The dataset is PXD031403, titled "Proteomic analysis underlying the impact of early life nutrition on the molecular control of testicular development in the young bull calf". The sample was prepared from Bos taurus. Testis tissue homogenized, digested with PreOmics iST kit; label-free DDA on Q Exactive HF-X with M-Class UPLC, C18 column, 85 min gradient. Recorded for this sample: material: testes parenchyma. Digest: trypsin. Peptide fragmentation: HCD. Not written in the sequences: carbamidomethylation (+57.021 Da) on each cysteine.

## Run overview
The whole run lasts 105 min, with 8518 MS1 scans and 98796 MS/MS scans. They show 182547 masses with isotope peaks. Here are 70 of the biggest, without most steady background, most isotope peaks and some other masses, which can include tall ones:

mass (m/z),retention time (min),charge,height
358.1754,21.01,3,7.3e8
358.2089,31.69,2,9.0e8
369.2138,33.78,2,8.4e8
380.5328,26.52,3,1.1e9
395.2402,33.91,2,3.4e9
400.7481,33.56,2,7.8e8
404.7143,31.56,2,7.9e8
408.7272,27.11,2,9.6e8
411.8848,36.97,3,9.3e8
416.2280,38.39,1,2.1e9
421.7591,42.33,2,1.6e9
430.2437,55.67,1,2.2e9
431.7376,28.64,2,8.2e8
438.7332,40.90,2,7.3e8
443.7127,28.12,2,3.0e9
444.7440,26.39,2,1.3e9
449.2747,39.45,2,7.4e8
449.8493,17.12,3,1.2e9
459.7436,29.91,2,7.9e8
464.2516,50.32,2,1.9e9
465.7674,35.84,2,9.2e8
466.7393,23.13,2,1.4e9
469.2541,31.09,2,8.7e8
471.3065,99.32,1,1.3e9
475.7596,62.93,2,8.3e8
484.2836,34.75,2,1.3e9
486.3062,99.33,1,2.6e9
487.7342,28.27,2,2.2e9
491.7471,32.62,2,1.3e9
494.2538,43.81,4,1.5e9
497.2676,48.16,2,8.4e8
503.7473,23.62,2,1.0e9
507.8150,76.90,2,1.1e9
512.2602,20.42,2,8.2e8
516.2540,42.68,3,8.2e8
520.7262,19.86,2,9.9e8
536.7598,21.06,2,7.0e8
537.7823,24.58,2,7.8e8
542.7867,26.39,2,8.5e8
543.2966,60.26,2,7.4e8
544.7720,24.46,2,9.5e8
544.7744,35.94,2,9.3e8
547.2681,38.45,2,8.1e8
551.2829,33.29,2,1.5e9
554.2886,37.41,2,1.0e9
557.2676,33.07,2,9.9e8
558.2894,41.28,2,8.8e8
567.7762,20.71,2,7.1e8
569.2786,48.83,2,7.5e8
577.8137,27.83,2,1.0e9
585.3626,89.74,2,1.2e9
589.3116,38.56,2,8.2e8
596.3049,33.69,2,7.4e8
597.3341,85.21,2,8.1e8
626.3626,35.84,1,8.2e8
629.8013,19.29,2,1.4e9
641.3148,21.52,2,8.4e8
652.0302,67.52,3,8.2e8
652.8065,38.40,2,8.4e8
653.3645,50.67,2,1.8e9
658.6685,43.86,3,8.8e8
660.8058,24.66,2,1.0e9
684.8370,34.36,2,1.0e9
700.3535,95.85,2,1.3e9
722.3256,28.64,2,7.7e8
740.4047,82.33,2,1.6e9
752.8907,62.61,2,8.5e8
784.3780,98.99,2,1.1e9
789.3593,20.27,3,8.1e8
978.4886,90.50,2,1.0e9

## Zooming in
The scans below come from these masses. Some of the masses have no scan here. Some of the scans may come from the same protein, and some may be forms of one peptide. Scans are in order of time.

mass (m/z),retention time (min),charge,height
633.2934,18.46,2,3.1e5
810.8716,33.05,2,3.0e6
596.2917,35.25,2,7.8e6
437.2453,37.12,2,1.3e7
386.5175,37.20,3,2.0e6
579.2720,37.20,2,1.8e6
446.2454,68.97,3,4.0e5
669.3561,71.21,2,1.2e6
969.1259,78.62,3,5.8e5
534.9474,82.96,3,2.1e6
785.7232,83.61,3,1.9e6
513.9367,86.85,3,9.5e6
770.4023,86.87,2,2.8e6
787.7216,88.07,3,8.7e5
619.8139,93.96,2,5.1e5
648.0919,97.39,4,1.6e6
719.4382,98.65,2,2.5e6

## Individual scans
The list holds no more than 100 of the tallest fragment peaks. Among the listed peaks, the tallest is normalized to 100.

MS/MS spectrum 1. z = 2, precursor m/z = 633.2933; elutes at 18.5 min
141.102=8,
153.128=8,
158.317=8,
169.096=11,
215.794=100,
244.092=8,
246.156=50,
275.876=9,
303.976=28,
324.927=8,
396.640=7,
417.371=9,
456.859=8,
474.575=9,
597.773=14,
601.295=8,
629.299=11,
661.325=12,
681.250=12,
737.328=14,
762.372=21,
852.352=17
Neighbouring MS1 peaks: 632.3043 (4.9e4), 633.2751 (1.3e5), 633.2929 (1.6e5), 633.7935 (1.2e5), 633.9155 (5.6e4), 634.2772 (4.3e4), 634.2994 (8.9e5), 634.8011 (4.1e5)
Proposed peptide: APSTM[Oxidation]TGSGVDAR 0.90
Protein: Autophagy-related protein 9A (ATG9A, Q3T904)
Annotation: 246.156 (y_2), 762.372 (y_8), 597.773 (y_12++), 661.325 (y_7), 169.096 (b_2), 601.295 (precursor-CH4SO++), 141.102 (a_2)

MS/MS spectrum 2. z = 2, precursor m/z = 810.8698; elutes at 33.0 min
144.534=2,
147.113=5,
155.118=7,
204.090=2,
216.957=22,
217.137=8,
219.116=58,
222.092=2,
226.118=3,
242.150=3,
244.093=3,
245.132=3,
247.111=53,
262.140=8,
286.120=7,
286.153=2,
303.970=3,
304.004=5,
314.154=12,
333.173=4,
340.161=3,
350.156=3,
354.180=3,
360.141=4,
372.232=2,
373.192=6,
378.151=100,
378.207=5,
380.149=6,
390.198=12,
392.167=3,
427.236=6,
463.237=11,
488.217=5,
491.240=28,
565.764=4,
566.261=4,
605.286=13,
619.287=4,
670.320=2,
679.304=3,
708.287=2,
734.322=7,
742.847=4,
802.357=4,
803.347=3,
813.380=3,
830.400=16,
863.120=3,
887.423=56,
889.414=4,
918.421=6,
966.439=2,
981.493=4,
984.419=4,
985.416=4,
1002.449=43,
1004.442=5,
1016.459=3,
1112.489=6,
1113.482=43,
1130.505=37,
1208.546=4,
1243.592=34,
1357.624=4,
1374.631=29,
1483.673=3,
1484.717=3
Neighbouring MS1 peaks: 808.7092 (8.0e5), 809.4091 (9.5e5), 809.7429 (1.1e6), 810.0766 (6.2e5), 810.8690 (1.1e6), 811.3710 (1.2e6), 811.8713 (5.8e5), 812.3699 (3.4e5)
Proposed peptide: M[Oxidation]VMIQDGPQNTGADK 0.99
Protein: Far upstream element binding protein 1 (FUBP1, A0ABI0P252)
Annotation: 378.151 (b_3), 219.116 (a_2), 887.423 (y_9), 247.111 (b_2), 1002.449 (y_10), 1130.505 (b_10), 1243.592 (y_12), 1374.631 (y_13), 491.240 (b_4), 830.400 (y_8), 605.286 (y_6), 390.198 (y_4), 314.154 (b_3-CH4SO), 463.237 (a_4), 262.140 (y_2), 217.137 (int(MI-CO)), 734.322 (b_6), 1112.489 (b_10-H2O), 427.236 (b_4-CH4SO), 373.192 (int(MIQ)), 488.217 (int(MIQD)), 147.113 (y_1), 360.141 (b_3-H2O), 333.173 (y_3), 802.357 (precursor-NH3++), 985.416 (y_10-NH3), 679.304 (y_13-NH3++), 242.150 (int(IQ)), 813.380 (y_8-NH3), 244.093 (int(QD)), 1016.459 (b_9), 350.156 (a_3), 340.161 (int(PQN)), 226.118 (int(PQ)), 245.132 (int(MI)), 670.320 (b_6-CH4SO)

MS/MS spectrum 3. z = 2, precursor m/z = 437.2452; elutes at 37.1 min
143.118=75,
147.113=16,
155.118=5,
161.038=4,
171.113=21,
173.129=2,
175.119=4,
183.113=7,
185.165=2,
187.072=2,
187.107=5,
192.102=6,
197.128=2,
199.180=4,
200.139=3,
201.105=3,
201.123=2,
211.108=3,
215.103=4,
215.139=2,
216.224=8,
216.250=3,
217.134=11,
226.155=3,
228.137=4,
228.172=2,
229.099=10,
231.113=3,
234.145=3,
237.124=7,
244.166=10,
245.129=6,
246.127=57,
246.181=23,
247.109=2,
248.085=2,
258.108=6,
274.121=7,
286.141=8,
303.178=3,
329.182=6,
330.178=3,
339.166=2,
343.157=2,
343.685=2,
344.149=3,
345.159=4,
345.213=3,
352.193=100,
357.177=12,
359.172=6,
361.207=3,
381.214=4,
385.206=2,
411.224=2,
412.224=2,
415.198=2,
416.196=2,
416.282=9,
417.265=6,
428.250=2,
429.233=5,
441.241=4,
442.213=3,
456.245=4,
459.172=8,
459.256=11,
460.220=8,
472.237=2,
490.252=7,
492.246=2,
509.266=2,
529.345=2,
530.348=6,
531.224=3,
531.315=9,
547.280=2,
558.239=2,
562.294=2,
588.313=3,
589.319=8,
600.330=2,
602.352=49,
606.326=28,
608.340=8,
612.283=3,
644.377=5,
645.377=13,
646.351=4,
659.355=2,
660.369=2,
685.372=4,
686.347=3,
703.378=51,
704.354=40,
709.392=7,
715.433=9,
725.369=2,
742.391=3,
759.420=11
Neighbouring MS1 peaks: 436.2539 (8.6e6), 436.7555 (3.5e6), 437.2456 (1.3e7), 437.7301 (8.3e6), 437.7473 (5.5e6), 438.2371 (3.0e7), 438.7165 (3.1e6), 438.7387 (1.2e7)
Proposed peptide: AVPFNTPK 0.99
Protein: Coiled-coil domain-containing protein 124 (CCDC124, Q2TBV6)
Annotation: 352.193 (y_6++), 143.118 (a_2), 703.378 (y_6), 606.326 (y_5), 171.113 (b_2), 147.113 (y_1), 459.256 (y_4), 244.166 (y_2), 460.220 (int(PFNT)), 359.172 (int(PFN)), 685.372 (y_6-H2O), 345.213 (y_3), 686.347 (y_6-NH3), 226.155 (y_2-H2O), 588.313 (y_5-H2O)

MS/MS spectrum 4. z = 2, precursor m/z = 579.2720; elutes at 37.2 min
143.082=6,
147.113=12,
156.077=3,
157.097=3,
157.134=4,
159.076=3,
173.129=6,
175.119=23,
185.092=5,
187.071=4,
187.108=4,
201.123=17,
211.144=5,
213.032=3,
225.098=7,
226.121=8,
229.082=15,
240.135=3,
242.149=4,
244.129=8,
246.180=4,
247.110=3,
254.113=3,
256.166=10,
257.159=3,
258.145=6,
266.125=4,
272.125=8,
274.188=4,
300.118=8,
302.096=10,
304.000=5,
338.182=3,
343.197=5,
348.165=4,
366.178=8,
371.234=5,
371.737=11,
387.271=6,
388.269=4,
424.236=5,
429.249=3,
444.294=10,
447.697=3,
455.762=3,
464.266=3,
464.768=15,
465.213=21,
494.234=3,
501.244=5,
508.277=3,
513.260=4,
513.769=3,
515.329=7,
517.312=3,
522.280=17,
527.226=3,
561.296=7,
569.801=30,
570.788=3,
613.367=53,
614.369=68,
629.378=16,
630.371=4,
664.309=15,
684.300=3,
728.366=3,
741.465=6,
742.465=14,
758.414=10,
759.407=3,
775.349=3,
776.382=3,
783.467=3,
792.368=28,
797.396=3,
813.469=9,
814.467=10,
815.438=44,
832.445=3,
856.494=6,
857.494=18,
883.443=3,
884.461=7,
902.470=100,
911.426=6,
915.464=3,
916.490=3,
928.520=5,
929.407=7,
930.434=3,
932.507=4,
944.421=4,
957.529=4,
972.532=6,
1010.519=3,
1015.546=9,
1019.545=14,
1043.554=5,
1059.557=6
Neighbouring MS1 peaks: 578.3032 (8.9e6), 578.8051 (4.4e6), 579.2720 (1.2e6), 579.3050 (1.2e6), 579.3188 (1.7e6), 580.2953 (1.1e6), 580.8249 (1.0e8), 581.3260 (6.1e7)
Proposed peptide: DLHQYYYR 0.90
Protein: N-sulfoglucosamine sulfohydrolase (SGSH, E1BFX4)
Annotation: 792.368 (y_5), 175.119 (y_1), 465.213 (y_6++), 201.123 (a_2), 664.309 (y_4), 366.178 (b_3), 501.244 (y_3), 348.165 (b_3-H2O), 775.349 (y_5-NH3), 338.182 (y_2), 494.234 (b_4)

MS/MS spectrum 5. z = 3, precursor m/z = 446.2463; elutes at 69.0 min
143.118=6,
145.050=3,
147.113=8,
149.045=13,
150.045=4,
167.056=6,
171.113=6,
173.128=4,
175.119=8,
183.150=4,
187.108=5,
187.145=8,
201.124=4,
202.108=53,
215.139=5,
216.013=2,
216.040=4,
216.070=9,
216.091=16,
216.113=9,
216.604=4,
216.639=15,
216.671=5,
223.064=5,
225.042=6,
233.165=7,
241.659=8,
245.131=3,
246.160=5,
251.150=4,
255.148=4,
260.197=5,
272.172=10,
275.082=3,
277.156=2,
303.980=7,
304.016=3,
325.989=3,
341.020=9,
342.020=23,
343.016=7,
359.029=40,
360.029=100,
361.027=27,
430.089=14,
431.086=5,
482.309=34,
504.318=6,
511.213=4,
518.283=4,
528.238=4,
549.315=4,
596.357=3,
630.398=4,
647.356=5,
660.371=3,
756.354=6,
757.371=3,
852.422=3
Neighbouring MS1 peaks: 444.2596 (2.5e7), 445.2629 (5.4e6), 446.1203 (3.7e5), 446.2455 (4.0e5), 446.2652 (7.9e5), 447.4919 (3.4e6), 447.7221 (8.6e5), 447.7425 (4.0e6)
Proposed peptide: IGGNEGIDVPIPR 0.99
Protein: Far upstream element binding protein 1 (FUBP1, A0ABI0P252)
Annotation: 482.309 (y_4), 272.172 (y_2), 175.119 (y_1), 241.659 (y_4++), 143.118 (a_2), 756.354 (b_8), 171.113 (b_2), 511.213 (b_6-NH3), 528.238 (b_6), 255.148 (y_2-NH3)

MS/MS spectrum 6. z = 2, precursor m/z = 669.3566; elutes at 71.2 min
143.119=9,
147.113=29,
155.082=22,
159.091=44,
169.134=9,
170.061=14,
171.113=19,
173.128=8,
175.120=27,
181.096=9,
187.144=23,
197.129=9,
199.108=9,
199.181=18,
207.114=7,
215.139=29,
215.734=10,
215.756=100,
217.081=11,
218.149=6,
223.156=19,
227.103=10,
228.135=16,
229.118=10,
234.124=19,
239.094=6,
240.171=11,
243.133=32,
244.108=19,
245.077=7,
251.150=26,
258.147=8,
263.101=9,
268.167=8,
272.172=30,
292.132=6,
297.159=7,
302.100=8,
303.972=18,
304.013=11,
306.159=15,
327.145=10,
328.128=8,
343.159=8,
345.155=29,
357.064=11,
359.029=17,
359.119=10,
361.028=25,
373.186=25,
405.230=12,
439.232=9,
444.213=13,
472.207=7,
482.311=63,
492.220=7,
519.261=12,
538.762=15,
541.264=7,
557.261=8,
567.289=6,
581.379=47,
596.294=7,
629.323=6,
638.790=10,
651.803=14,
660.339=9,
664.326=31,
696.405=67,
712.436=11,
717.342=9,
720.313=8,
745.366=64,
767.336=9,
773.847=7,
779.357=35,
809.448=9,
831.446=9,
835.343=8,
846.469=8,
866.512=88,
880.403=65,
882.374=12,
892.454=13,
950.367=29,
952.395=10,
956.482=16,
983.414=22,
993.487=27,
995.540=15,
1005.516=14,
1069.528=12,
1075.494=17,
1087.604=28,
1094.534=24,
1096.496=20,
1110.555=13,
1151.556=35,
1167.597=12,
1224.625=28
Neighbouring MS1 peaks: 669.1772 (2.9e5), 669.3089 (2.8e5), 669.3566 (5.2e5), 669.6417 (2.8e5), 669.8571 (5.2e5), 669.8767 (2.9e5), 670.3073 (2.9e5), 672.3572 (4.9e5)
Against scan 5, the neutral mass is about 0.98 Da heavier. The peaks in common include scan 5's b_2, y_1, y_2 and y_4.
Proposed peptide: IGGN[Deamidated]EGIDVPIPR 0.98
Protein: Far upstream element binding protein 1 (FUBP1, A0ABI0P252)
Annotation: 866.512 (y_8), 696.405 (y_6), 482.311 (y_4), 581.379 (y_5), 272.172 (y_2), 1224.625 (y_12), 175.120 (y_1), 171.113 (b_2), 228.135 (b_3), 444.213 (a_5), 1167.597 (y_11), 359.119 (int(GGN[Deamidated]E)), 143.119 (a_2), 302.100 (int(GN[Deamidated]E)), 343.159 (b_4), 472.207 (b_5)

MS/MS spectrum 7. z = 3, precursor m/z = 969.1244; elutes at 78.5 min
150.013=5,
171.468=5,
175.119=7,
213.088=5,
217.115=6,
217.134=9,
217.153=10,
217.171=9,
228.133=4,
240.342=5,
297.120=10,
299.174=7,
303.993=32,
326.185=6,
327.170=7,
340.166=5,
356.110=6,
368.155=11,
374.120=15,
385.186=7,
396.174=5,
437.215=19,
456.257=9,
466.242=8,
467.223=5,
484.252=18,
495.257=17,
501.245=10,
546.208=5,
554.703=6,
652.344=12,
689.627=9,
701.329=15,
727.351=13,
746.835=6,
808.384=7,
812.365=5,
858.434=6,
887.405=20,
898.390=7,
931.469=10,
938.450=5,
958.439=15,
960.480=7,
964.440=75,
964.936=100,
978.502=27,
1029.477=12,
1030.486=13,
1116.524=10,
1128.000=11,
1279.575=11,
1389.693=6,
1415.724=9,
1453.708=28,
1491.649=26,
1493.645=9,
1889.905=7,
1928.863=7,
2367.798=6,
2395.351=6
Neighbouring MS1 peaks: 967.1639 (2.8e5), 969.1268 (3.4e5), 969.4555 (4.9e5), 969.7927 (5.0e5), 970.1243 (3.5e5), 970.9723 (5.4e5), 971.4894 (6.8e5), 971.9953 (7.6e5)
Proposed peptide: QGQAVPAPTGAPPGGQPDYSAAWAEYYR 0.90
Protein: Far upstream element binding protein 1 (FUBP1, A0ABI0P252)
Annotation: 964.936 (y_17++ 13C), 964.440 (y_17++), 978.502 (b_11), 1491.649 (y_12), 887.405 (y_6), 437.215 (int(PPGGQ)), 484.252 (b_5), 495.257 (int(PAPTGA)), 958.439 (y_7), 701.329 (y_5), 1030.486 (y_8 13C), 652.344 (b_7), 1029.477 (y_8), 368.155 (b_4-NH3), 1279.575 (y_10), 1116.524 (y_9), 501.245 (y_3), 297.120 (b_3-NH3), 456.257 (a_5), 466.242 (b_5-H2O), 299.174 (int(QAV)), 960.480 (b_11-H2O), 175.119 (y_1), 385.186 (b_4), 467.223 (b_5-NH3)

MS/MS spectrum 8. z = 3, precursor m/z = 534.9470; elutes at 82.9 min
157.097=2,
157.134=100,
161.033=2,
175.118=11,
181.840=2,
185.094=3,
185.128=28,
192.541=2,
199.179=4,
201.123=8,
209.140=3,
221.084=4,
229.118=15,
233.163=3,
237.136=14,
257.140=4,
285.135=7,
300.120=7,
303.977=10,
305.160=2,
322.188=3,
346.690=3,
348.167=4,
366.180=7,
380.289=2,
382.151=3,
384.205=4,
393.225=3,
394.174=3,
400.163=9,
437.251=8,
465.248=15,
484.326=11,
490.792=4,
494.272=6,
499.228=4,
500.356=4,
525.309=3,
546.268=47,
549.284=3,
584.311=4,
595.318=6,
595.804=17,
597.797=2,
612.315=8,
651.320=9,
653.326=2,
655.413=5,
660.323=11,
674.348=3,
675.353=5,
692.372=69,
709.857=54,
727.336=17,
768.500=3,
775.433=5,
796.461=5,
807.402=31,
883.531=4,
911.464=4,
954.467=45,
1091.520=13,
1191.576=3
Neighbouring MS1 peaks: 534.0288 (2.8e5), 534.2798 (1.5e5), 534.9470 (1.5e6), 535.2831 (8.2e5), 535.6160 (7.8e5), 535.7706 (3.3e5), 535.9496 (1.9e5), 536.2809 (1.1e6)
Proposed peptide: AIVEVHFDPTTAFR 0.99
Protein: Agrin (AGRN, A0A3Q1LTY7)
Annotation: 157.134 (a_2), 692.372 (y_6), 709.857 (y_12++), 546.268 (y_9++), 954.467 (y_8), 807.402 (y_7), 185.128 (b_2), 595.804 (y_10++), 229.118 (int(VE)), 465.248 (int(VEVH)), 237.136 (int(VH)), 1091.520 (y_9), 175.118 (y_1), 660.323 (y_11++), 400.163 (int(HFD)), 651.320 (y_11-H2O++), 201.123 (int(VE-CO)), 285.135 (int(HF)), 366.180 (int(EVH)), 494.272 (y_4), 595.318 (y_5), 675.353 (y_6-NH3), 348.167 (int(EVH-H2O)), 257.140 (int(HF-CO)), 384.205 (int(VHF)), 911.464 (b_8), 499.228 (int(VHFD)), 322.188 (y_2), 346.690 (y_6++), 209.140 (int(VH-CO)), 393.225 (y_3), 305.160 (y_2-NH3)

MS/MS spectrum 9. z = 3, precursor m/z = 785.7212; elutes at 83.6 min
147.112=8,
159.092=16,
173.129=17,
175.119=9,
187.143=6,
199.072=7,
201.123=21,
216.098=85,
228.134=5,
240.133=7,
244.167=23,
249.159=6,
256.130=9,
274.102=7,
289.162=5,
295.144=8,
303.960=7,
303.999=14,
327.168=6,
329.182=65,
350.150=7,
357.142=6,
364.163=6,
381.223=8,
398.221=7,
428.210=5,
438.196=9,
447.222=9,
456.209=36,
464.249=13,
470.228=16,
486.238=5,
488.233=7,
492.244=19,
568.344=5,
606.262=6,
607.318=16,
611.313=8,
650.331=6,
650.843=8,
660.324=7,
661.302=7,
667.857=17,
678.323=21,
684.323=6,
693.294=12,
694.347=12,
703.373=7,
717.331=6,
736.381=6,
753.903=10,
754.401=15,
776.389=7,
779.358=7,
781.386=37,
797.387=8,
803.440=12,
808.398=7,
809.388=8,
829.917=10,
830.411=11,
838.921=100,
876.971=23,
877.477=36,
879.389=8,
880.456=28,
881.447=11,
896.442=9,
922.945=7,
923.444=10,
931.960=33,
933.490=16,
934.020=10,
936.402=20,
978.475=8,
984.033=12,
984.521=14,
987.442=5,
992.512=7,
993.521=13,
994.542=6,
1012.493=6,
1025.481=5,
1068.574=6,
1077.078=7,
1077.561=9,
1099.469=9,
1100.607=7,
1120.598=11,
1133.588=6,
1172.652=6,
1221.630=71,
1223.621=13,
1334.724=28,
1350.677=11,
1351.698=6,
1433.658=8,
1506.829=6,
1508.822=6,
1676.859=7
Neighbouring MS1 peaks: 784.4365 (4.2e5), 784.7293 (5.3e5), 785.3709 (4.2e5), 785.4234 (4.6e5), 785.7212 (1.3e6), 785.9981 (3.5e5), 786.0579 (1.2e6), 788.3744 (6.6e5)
Proposed peptide: TNLYWPGTAEPMLVSSPEHPK via the M+1 peak 0.99
Protein: N-sulfoglucosamine sulfohydrolase (SGSH, E1BFX4)
Annotation: 838.921 (y_16++), 216.098 (b_2), 1221.630 (y_11), 329.182 (b_3), 781.386 (y_7), 456.209 (int(PGTAE)), 931.960 (y_17++), 880.456 (y_8), 244.167 (y_2), 678.323 (b_5), 492.244 (b_4), 607.318 (y_5), 159.092 (W immonium), 464.249 (a_4), 993.521 (y_9), 694.347 (y_6), 830.411 (y_16-NH3++), 1350.677 (y_12), 923.444 (y_17-NH3++), 829.917 (y_16-H2O++), 256.130 (int(PGT)), 611.313 (y_11++), 147.112 (y_1), 381.223 (y_3), 350.150 (int(YW)), 922.945 (y_17-H2O++), 199.072 (b_2-NH3), 661.302 (b_5-NH3), 660.324 (b_5-H2O), 1676.859 (y_16), 327.168 (int(PGTA)), 364.163 (int(PEH)), 650.331 (a_5), 228.134 (int(NL)), 987.442 (b_9-NH3)

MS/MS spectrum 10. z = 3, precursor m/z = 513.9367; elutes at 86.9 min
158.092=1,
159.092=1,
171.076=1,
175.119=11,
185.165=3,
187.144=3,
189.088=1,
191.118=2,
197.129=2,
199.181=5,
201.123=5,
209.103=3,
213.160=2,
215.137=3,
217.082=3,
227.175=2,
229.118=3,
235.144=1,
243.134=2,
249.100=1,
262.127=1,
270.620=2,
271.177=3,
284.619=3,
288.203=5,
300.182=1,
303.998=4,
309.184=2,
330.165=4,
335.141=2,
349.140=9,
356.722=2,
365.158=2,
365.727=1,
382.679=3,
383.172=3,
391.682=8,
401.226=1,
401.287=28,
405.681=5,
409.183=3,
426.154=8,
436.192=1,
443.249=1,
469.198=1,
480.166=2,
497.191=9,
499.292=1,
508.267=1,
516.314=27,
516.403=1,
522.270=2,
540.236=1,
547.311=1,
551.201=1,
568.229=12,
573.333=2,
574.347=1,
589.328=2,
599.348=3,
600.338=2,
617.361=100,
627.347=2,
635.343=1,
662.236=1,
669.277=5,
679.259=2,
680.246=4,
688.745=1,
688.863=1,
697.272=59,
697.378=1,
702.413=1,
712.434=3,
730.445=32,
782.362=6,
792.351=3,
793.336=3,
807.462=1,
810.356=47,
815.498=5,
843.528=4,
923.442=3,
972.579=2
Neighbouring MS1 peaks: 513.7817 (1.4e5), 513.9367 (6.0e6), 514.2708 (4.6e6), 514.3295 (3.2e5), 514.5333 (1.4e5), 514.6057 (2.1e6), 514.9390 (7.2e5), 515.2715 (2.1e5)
Proposed peptide: CQHAAEIITDLLR 0.99
Protein: Far upstream element binding protein 1 (FUBP1, A0ABI0P252)
Annotation: 617.361 (y_5), 697.272 (b_6), 810.356 (b_7), 730.445 (y_6), 401.287 (y_3), 516.314 (y_4), 568.229 (b_5), 175.119 (y_1), 497.191 (b_4), 349.140 (b_6++), 426.154 (b_3), 782.362 (a_7), 201.123 (int(DL-CO)), 288.203 (y_2), 199.181 (int(II-CO)), 669.277 (a_6), 405.681 (b_7++), 680.246 (b_6-NH3), 843.528 (y_7), 330.165 (int(ITD)), 215.137 (int(IT)), 712.434 (y_6-H2O), 792.351 (b_7-H2O), 284.619 (b_5++), 229.118 (int(DL)), 599.348 (y_5-H2O), 793.336 (b_7-NH3), 409.183 (int(HAAE)), 271.177 (y_2-NH3), 923.442 (b_8), 187.144 (int(IT-CO)), 217.082 (int(TD)), 209.103 (int(HA)), 600.338 (y_5-NH3), 480.166 (b_4-NH3), 679.259 (b_6-H2O), 309.184 (y_5++), 227.175 (int(II)), 197.129 (int(IT-H2O)), 243.134 (int(EI)), 972.579 (y_8), 356.722 (y_6-H2O++), 158.092 (y_1-NH3), 365.727 (y_6++), 499.292 (y_4-NH3), 469.198 (a_4), 443.249 (int(IITD)), 300.182 (y_5-H2O++), 189.088 (int(TD-CO)), 249.100 (b_4++), 551.201 (b_5-NH3), 540.236 (a_5)

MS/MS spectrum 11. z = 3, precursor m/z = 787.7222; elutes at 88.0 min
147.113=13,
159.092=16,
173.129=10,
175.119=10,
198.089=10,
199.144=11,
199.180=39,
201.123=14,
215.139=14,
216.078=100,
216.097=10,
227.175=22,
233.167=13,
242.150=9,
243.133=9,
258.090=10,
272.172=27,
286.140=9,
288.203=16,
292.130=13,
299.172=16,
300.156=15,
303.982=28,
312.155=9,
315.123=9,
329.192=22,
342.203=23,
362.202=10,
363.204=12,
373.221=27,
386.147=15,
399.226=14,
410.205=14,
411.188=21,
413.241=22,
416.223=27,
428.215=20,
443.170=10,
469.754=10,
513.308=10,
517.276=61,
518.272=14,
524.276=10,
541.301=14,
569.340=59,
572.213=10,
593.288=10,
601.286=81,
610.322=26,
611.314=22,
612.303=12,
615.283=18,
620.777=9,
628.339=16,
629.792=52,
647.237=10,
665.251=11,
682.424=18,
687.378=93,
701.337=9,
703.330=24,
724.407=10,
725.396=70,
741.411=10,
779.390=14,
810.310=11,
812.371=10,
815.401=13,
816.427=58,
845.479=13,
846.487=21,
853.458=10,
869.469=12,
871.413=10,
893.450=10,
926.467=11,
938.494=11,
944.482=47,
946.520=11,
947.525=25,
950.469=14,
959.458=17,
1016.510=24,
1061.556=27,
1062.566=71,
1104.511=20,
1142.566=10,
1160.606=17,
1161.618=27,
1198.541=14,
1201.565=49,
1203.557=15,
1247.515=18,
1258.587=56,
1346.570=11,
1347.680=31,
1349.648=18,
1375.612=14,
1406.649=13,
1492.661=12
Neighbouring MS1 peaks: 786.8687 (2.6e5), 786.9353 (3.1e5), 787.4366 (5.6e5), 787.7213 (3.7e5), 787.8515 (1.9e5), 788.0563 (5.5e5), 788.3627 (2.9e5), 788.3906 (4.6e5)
Proposed peptide: QGLEISIQSFGPCQEGITSGPR 0.99
Protein: Agrin (AGRN, A0A3Q1LTY7)
Annotation: 687.378 (y_7), 601.286 (y_11++), 517.276 (y_5), 816.427 (y_8), 1258.587 (y_12), 629.792 (y_12++), 1201.565 (y_11), 944.482 (y_9), 272.172 (y_2), 416.223 (y_4), 610.322 (b_6-H2O), 703.330 (y_13++), 611.314 (b_6-NH3), 329.192 (y_3), 411.188 (b_4-NH3), 428.215 (b_4), 1104.511 (y_10), 1160.606 (b_11), 628.339 (b_6), 299.172 (b_3), 300.156 (int(GLE)), 386.147 (int(PCQ)), 541.301 (b_5), 215.139 (int(IT)), 410.205 (b_4-H2O), 201.123 (int(IS)), 292.130 (int(SFG)), 1492.661 (y_14), 869.469 (b_8), 926.467 (y_9-H2O), 938.494 (b_9-H2O), 216.097 (int(QS)), 524.276 (b_5-NH3), 198.089 (int(QS-H2O)), 741.411 (b_7), 173.129 (int(IS-CO)), 175.119 (y_1), 1142.566 (b_11-H2O), 443.170 (int(GPCQ)), 258.090 (int(PC)), 572.213 (int(PCQEG)), 243.133 (int(LE)), 242.150 (int(IQ))
Probable co-eluting peptide: LLDAVDTYIPVPTR, charge 2, m/z 786.94; its peaks: 227.175 (b_2), 342.203 (b_3), 373.221 (y_3), 413.241 (b_4), 569.340 (y_5), 682.424 (y_6)

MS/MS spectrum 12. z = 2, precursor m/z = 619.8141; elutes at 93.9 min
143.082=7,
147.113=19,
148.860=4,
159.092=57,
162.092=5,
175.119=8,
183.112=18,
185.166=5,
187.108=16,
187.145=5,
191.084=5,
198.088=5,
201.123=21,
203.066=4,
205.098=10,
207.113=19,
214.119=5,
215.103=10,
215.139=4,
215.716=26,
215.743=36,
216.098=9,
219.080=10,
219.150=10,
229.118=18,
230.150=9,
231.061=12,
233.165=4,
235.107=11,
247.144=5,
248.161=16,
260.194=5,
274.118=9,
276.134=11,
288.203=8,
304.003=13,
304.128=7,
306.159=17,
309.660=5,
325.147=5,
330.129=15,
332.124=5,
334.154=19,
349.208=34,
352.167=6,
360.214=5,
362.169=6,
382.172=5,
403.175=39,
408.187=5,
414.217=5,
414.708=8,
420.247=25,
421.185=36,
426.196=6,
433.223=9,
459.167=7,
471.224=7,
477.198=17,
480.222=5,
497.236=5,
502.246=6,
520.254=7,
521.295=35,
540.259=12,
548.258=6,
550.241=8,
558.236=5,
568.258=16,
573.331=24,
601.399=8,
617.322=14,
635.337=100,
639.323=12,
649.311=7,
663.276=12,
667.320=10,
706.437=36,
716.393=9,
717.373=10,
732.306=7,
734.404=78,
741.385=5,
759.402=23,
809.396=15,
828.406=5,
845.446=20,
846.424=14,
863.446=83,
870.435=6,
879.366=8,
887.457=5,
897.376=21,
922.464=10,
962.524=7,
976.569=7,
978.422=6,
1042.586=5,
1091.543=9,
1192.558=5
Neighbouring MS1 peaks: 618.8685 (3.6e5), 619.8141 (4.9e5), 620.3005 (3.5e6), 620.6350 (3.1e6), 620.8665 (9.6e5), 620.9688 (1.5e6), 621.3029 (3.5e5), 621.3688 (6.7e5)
Proposed peptide: FGFQWPDTLK 0.90
Protein: Frizzled-1 (FZD1, A7MB15)
Annotation: 159.092 (W immonium), 573.331 (y_5), 759.402 (y_6), 334.154 (b_3-H2O), 147.113 (y_1), 205.098 (b_2), 1091.543 (y_9), 352.167 (b_3), 870.435 (y_7-NH3), 480.222 (b_4), 887.457 (y_7), 260.194 (y_2), 741.385 (y_6-H2O)

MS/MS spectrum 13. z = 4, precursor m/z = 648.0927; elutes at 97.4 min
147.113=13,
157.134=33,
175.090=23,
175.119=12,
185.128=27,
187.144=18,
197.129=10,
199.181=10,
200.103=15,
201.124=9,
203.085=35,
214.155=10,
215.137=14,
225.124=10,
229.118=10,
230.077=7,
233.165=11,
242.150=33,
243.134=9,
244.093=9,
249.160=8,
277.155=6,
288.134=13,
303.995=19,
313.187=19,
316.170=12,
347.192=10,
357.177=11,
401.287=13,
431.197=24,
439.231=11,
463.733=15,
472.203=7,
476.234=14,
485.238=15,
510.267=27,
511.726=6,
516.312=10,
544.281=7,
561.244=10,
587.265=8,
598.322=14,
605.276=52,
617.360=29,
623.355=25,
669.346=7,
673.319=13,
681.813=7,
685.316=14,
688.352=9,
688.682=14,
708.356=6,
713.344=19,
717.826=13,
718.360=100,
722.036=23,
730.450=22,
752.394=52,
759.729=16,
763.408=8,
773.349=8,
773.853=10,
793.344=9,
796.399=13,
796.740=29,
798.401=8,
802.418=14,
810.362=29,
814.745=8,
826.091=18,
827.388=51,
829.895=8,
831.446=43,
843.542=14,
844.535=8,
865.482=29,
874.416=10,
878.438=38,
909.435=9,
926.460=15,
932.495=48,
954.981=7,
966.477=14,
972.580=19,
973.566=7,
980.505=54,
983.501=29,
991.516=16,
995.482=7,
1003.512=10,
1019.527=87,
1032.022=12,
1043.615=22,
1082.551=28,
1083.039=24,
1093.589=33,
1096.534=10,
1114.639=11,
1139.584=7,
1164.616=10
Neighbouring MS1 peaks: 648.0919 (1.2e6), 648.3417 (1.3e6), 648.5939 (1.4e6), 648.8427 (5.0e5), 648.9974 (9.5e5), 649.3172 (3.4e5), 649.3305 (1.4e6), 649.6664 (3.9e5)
Compared with scan 10, the neutral mass is about 1049.55 Da heavier. Shared peaks include scan 10's y_1, y_3, y_4, y_5, y_6, y_7 and y_8.
Proposed peptide: IAQITGPPDRCQ[Deamidated]HAAEIITDLLR 0.50; or IAQITGPPDR[Deamidated]CQHAAEIITDLLR 0.45
The site of the modification is ambiguous.
Protein: Far upstream element binding protein 1 (FUBP1, A0ABI0P252)
Annotation, assuming the first: 157.134 (a_2), 617.360 (y_5), 1082.551 (y_19++), 185.128 (b_2), 722.036 (y_19+++), 1043.615 (y_9), 730.450 (y_6), 972.580 (y_8), 313.187 (b_3), 826.091 (y_22+++), 759.729 (y_20+++), 843.542 (y_7), 802.418 (y_21+++), 688.682 (y_18+++ 13C), 401.287 (y_3), 1032.022 (y_18++), 175.119 (y_1), 1114.639 (y_10), 1003.512 (y_17++), 516.312 (y_4), 688.352 (y_18+++), 669.346 (y_17+++), 954.981 (y_16++)

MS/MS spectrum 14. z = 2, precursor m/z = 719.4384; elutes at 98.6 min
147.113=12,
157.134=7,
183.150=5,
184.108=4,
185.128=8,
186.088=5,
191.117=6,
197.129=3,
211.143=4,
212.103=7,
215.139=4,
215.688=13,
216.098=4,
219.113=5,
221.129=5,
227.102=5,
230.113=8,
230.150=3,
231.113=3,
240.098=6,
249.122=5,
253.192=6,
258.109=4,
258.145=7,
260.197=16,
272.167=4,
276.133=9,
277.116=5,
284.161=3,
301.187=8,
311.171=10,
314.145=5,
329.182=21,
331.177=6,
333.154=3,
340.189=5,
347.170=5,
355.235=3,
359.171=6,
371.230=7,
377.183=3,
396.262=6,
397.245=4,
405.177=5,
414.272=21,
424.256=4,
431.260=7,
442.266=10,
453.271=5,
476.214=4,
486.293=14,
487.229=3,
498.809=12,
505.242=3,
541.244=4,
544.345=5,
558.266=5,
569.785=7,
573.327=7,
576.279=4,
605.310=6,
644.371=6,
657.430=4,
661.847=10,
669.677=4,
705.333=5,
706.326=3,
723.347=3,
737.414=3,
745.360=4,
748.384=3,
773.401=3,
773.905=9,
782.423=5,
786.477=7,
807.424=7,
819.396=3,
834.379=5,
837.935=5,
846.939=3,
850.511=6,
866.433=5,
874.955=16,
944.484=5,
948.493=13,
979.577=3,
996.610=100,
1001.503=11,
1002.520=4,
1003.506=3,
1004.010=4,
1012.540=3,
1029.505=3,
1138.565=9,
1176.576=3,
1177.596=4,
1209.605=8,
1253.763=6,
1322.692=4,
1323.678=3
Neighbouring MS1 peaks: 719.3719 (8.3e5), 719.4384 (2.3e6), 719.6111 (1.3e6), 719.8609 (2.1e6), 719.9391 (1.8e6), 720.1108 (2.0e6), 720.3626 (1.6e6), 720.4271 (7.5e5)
Proposed peptide: LASGIPIELLGNIK 0.99
Protein: 25/26-hydroxycholesterol 7alpha-hydroxylase (CYP7B1, E1BAX6)
Annotation: 996.610 (y_9), 414.272 (a_5), 329.182 (b_4), 260.197 (y_2), 498.809 (y_9++), 147.113 (y_1), 442.266 (b_5), 311.171 (b_4-H2O), 301.187 (a_4), 185.128 (b_2), 258.145 (int(SGI)), 431.260 (y_4), 157.134 (a_2), 786.477 (y_7), 340.189 (int(PIE)), 453.271 (int(IPIE)), 544.345 (y_5), 424.256 (b_5-H2O), 216.098 (int(ASG)), 657.430 (y_6), 979.577 (y_9-NH3)
Probable co-eluting peptide: AGTFQAFEQFGQQLLAHGHYASPEIK, charge 4, m/z 719.61; its peaks: 230.113 (b_3), 377.183 (b_4), 486.293 (y_4), 505.242 (b_5), 573.327 (y_5), 576.279 (b_6), 723.347 (b_7), 807.424 (y_7), 944.484 (y_8), 1001.503 (y_9), 1138.565 (y_10), 1209.605 (y_11), 1322.692 (y_12)

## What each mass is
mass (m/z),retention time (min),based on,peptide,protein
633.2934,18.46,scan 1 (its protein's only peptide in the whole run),APSTM[Oxidation]TGSGVDAR,ATG9A (rests on one peptide)
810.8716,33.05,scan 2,M[Oxidation]VMIQDGPQNTGADK,FUBP1
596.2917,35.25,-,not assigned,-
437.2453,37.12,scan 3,AVPFNTPK,CCDC124
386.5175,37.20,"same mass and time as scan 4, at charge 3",DLHQYYYR,SGSH
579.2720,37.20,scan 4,DLHQYYYR,SGSH
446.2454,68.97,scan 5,IGGNEGIDVPIPR,FUBP1
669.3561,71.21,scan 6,IGGN[Deamidated]EGIDVPIPR,FUBP1
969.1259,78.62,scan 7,QGQAVPAPTGAPPGGQPDYSAAWAEYYR,FUBP1
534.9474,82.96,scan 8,AIVEVHFDPTTAFR,AGRN
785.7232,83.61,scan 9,TNLYWPGTAEPMLVSSPEHPK via the M+1 peak,SGSH
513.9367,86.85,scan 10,CQHAAEIITDLLR,FUBP1
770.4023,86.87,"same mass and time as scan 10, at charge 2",CQHAAEIITDLLR,FUBP1
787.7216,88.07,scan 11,QGLEISIQSFGPCQEGITSGPR,AGRN
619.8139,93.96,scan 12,FGFQWPDTLK,FZD1
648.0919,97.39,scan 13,IAQITGPPDRCQ[Deamidated]HAAEIITDLLR (site uncertain),FUBP1
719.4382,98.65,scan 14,LASGIPIELLGNIK,CYP7B1

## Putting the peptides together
- Scans 2, 5, 6, 7, 10 and 13: 5 peptides of Far upstream element binding protein 1 (FUBP1, A0ABI0P252). These scans cover residues 219-233, 272-284, 322-344 and 613-640 of its 664 residues.
- Scans 4 and 9: 2 peptides of N-sulfoglucosamine sulfohydrolase (SGSH, E1BFX4). These scans cover residues 291-311 and 434-441 of its 510 residues.
- Scans 8 and 11: 2 peptides of Agrin (AGRN, A0A3Q1LTY7). These scans cover residues 984-1005 and 1227-1240 of its 2068 residues.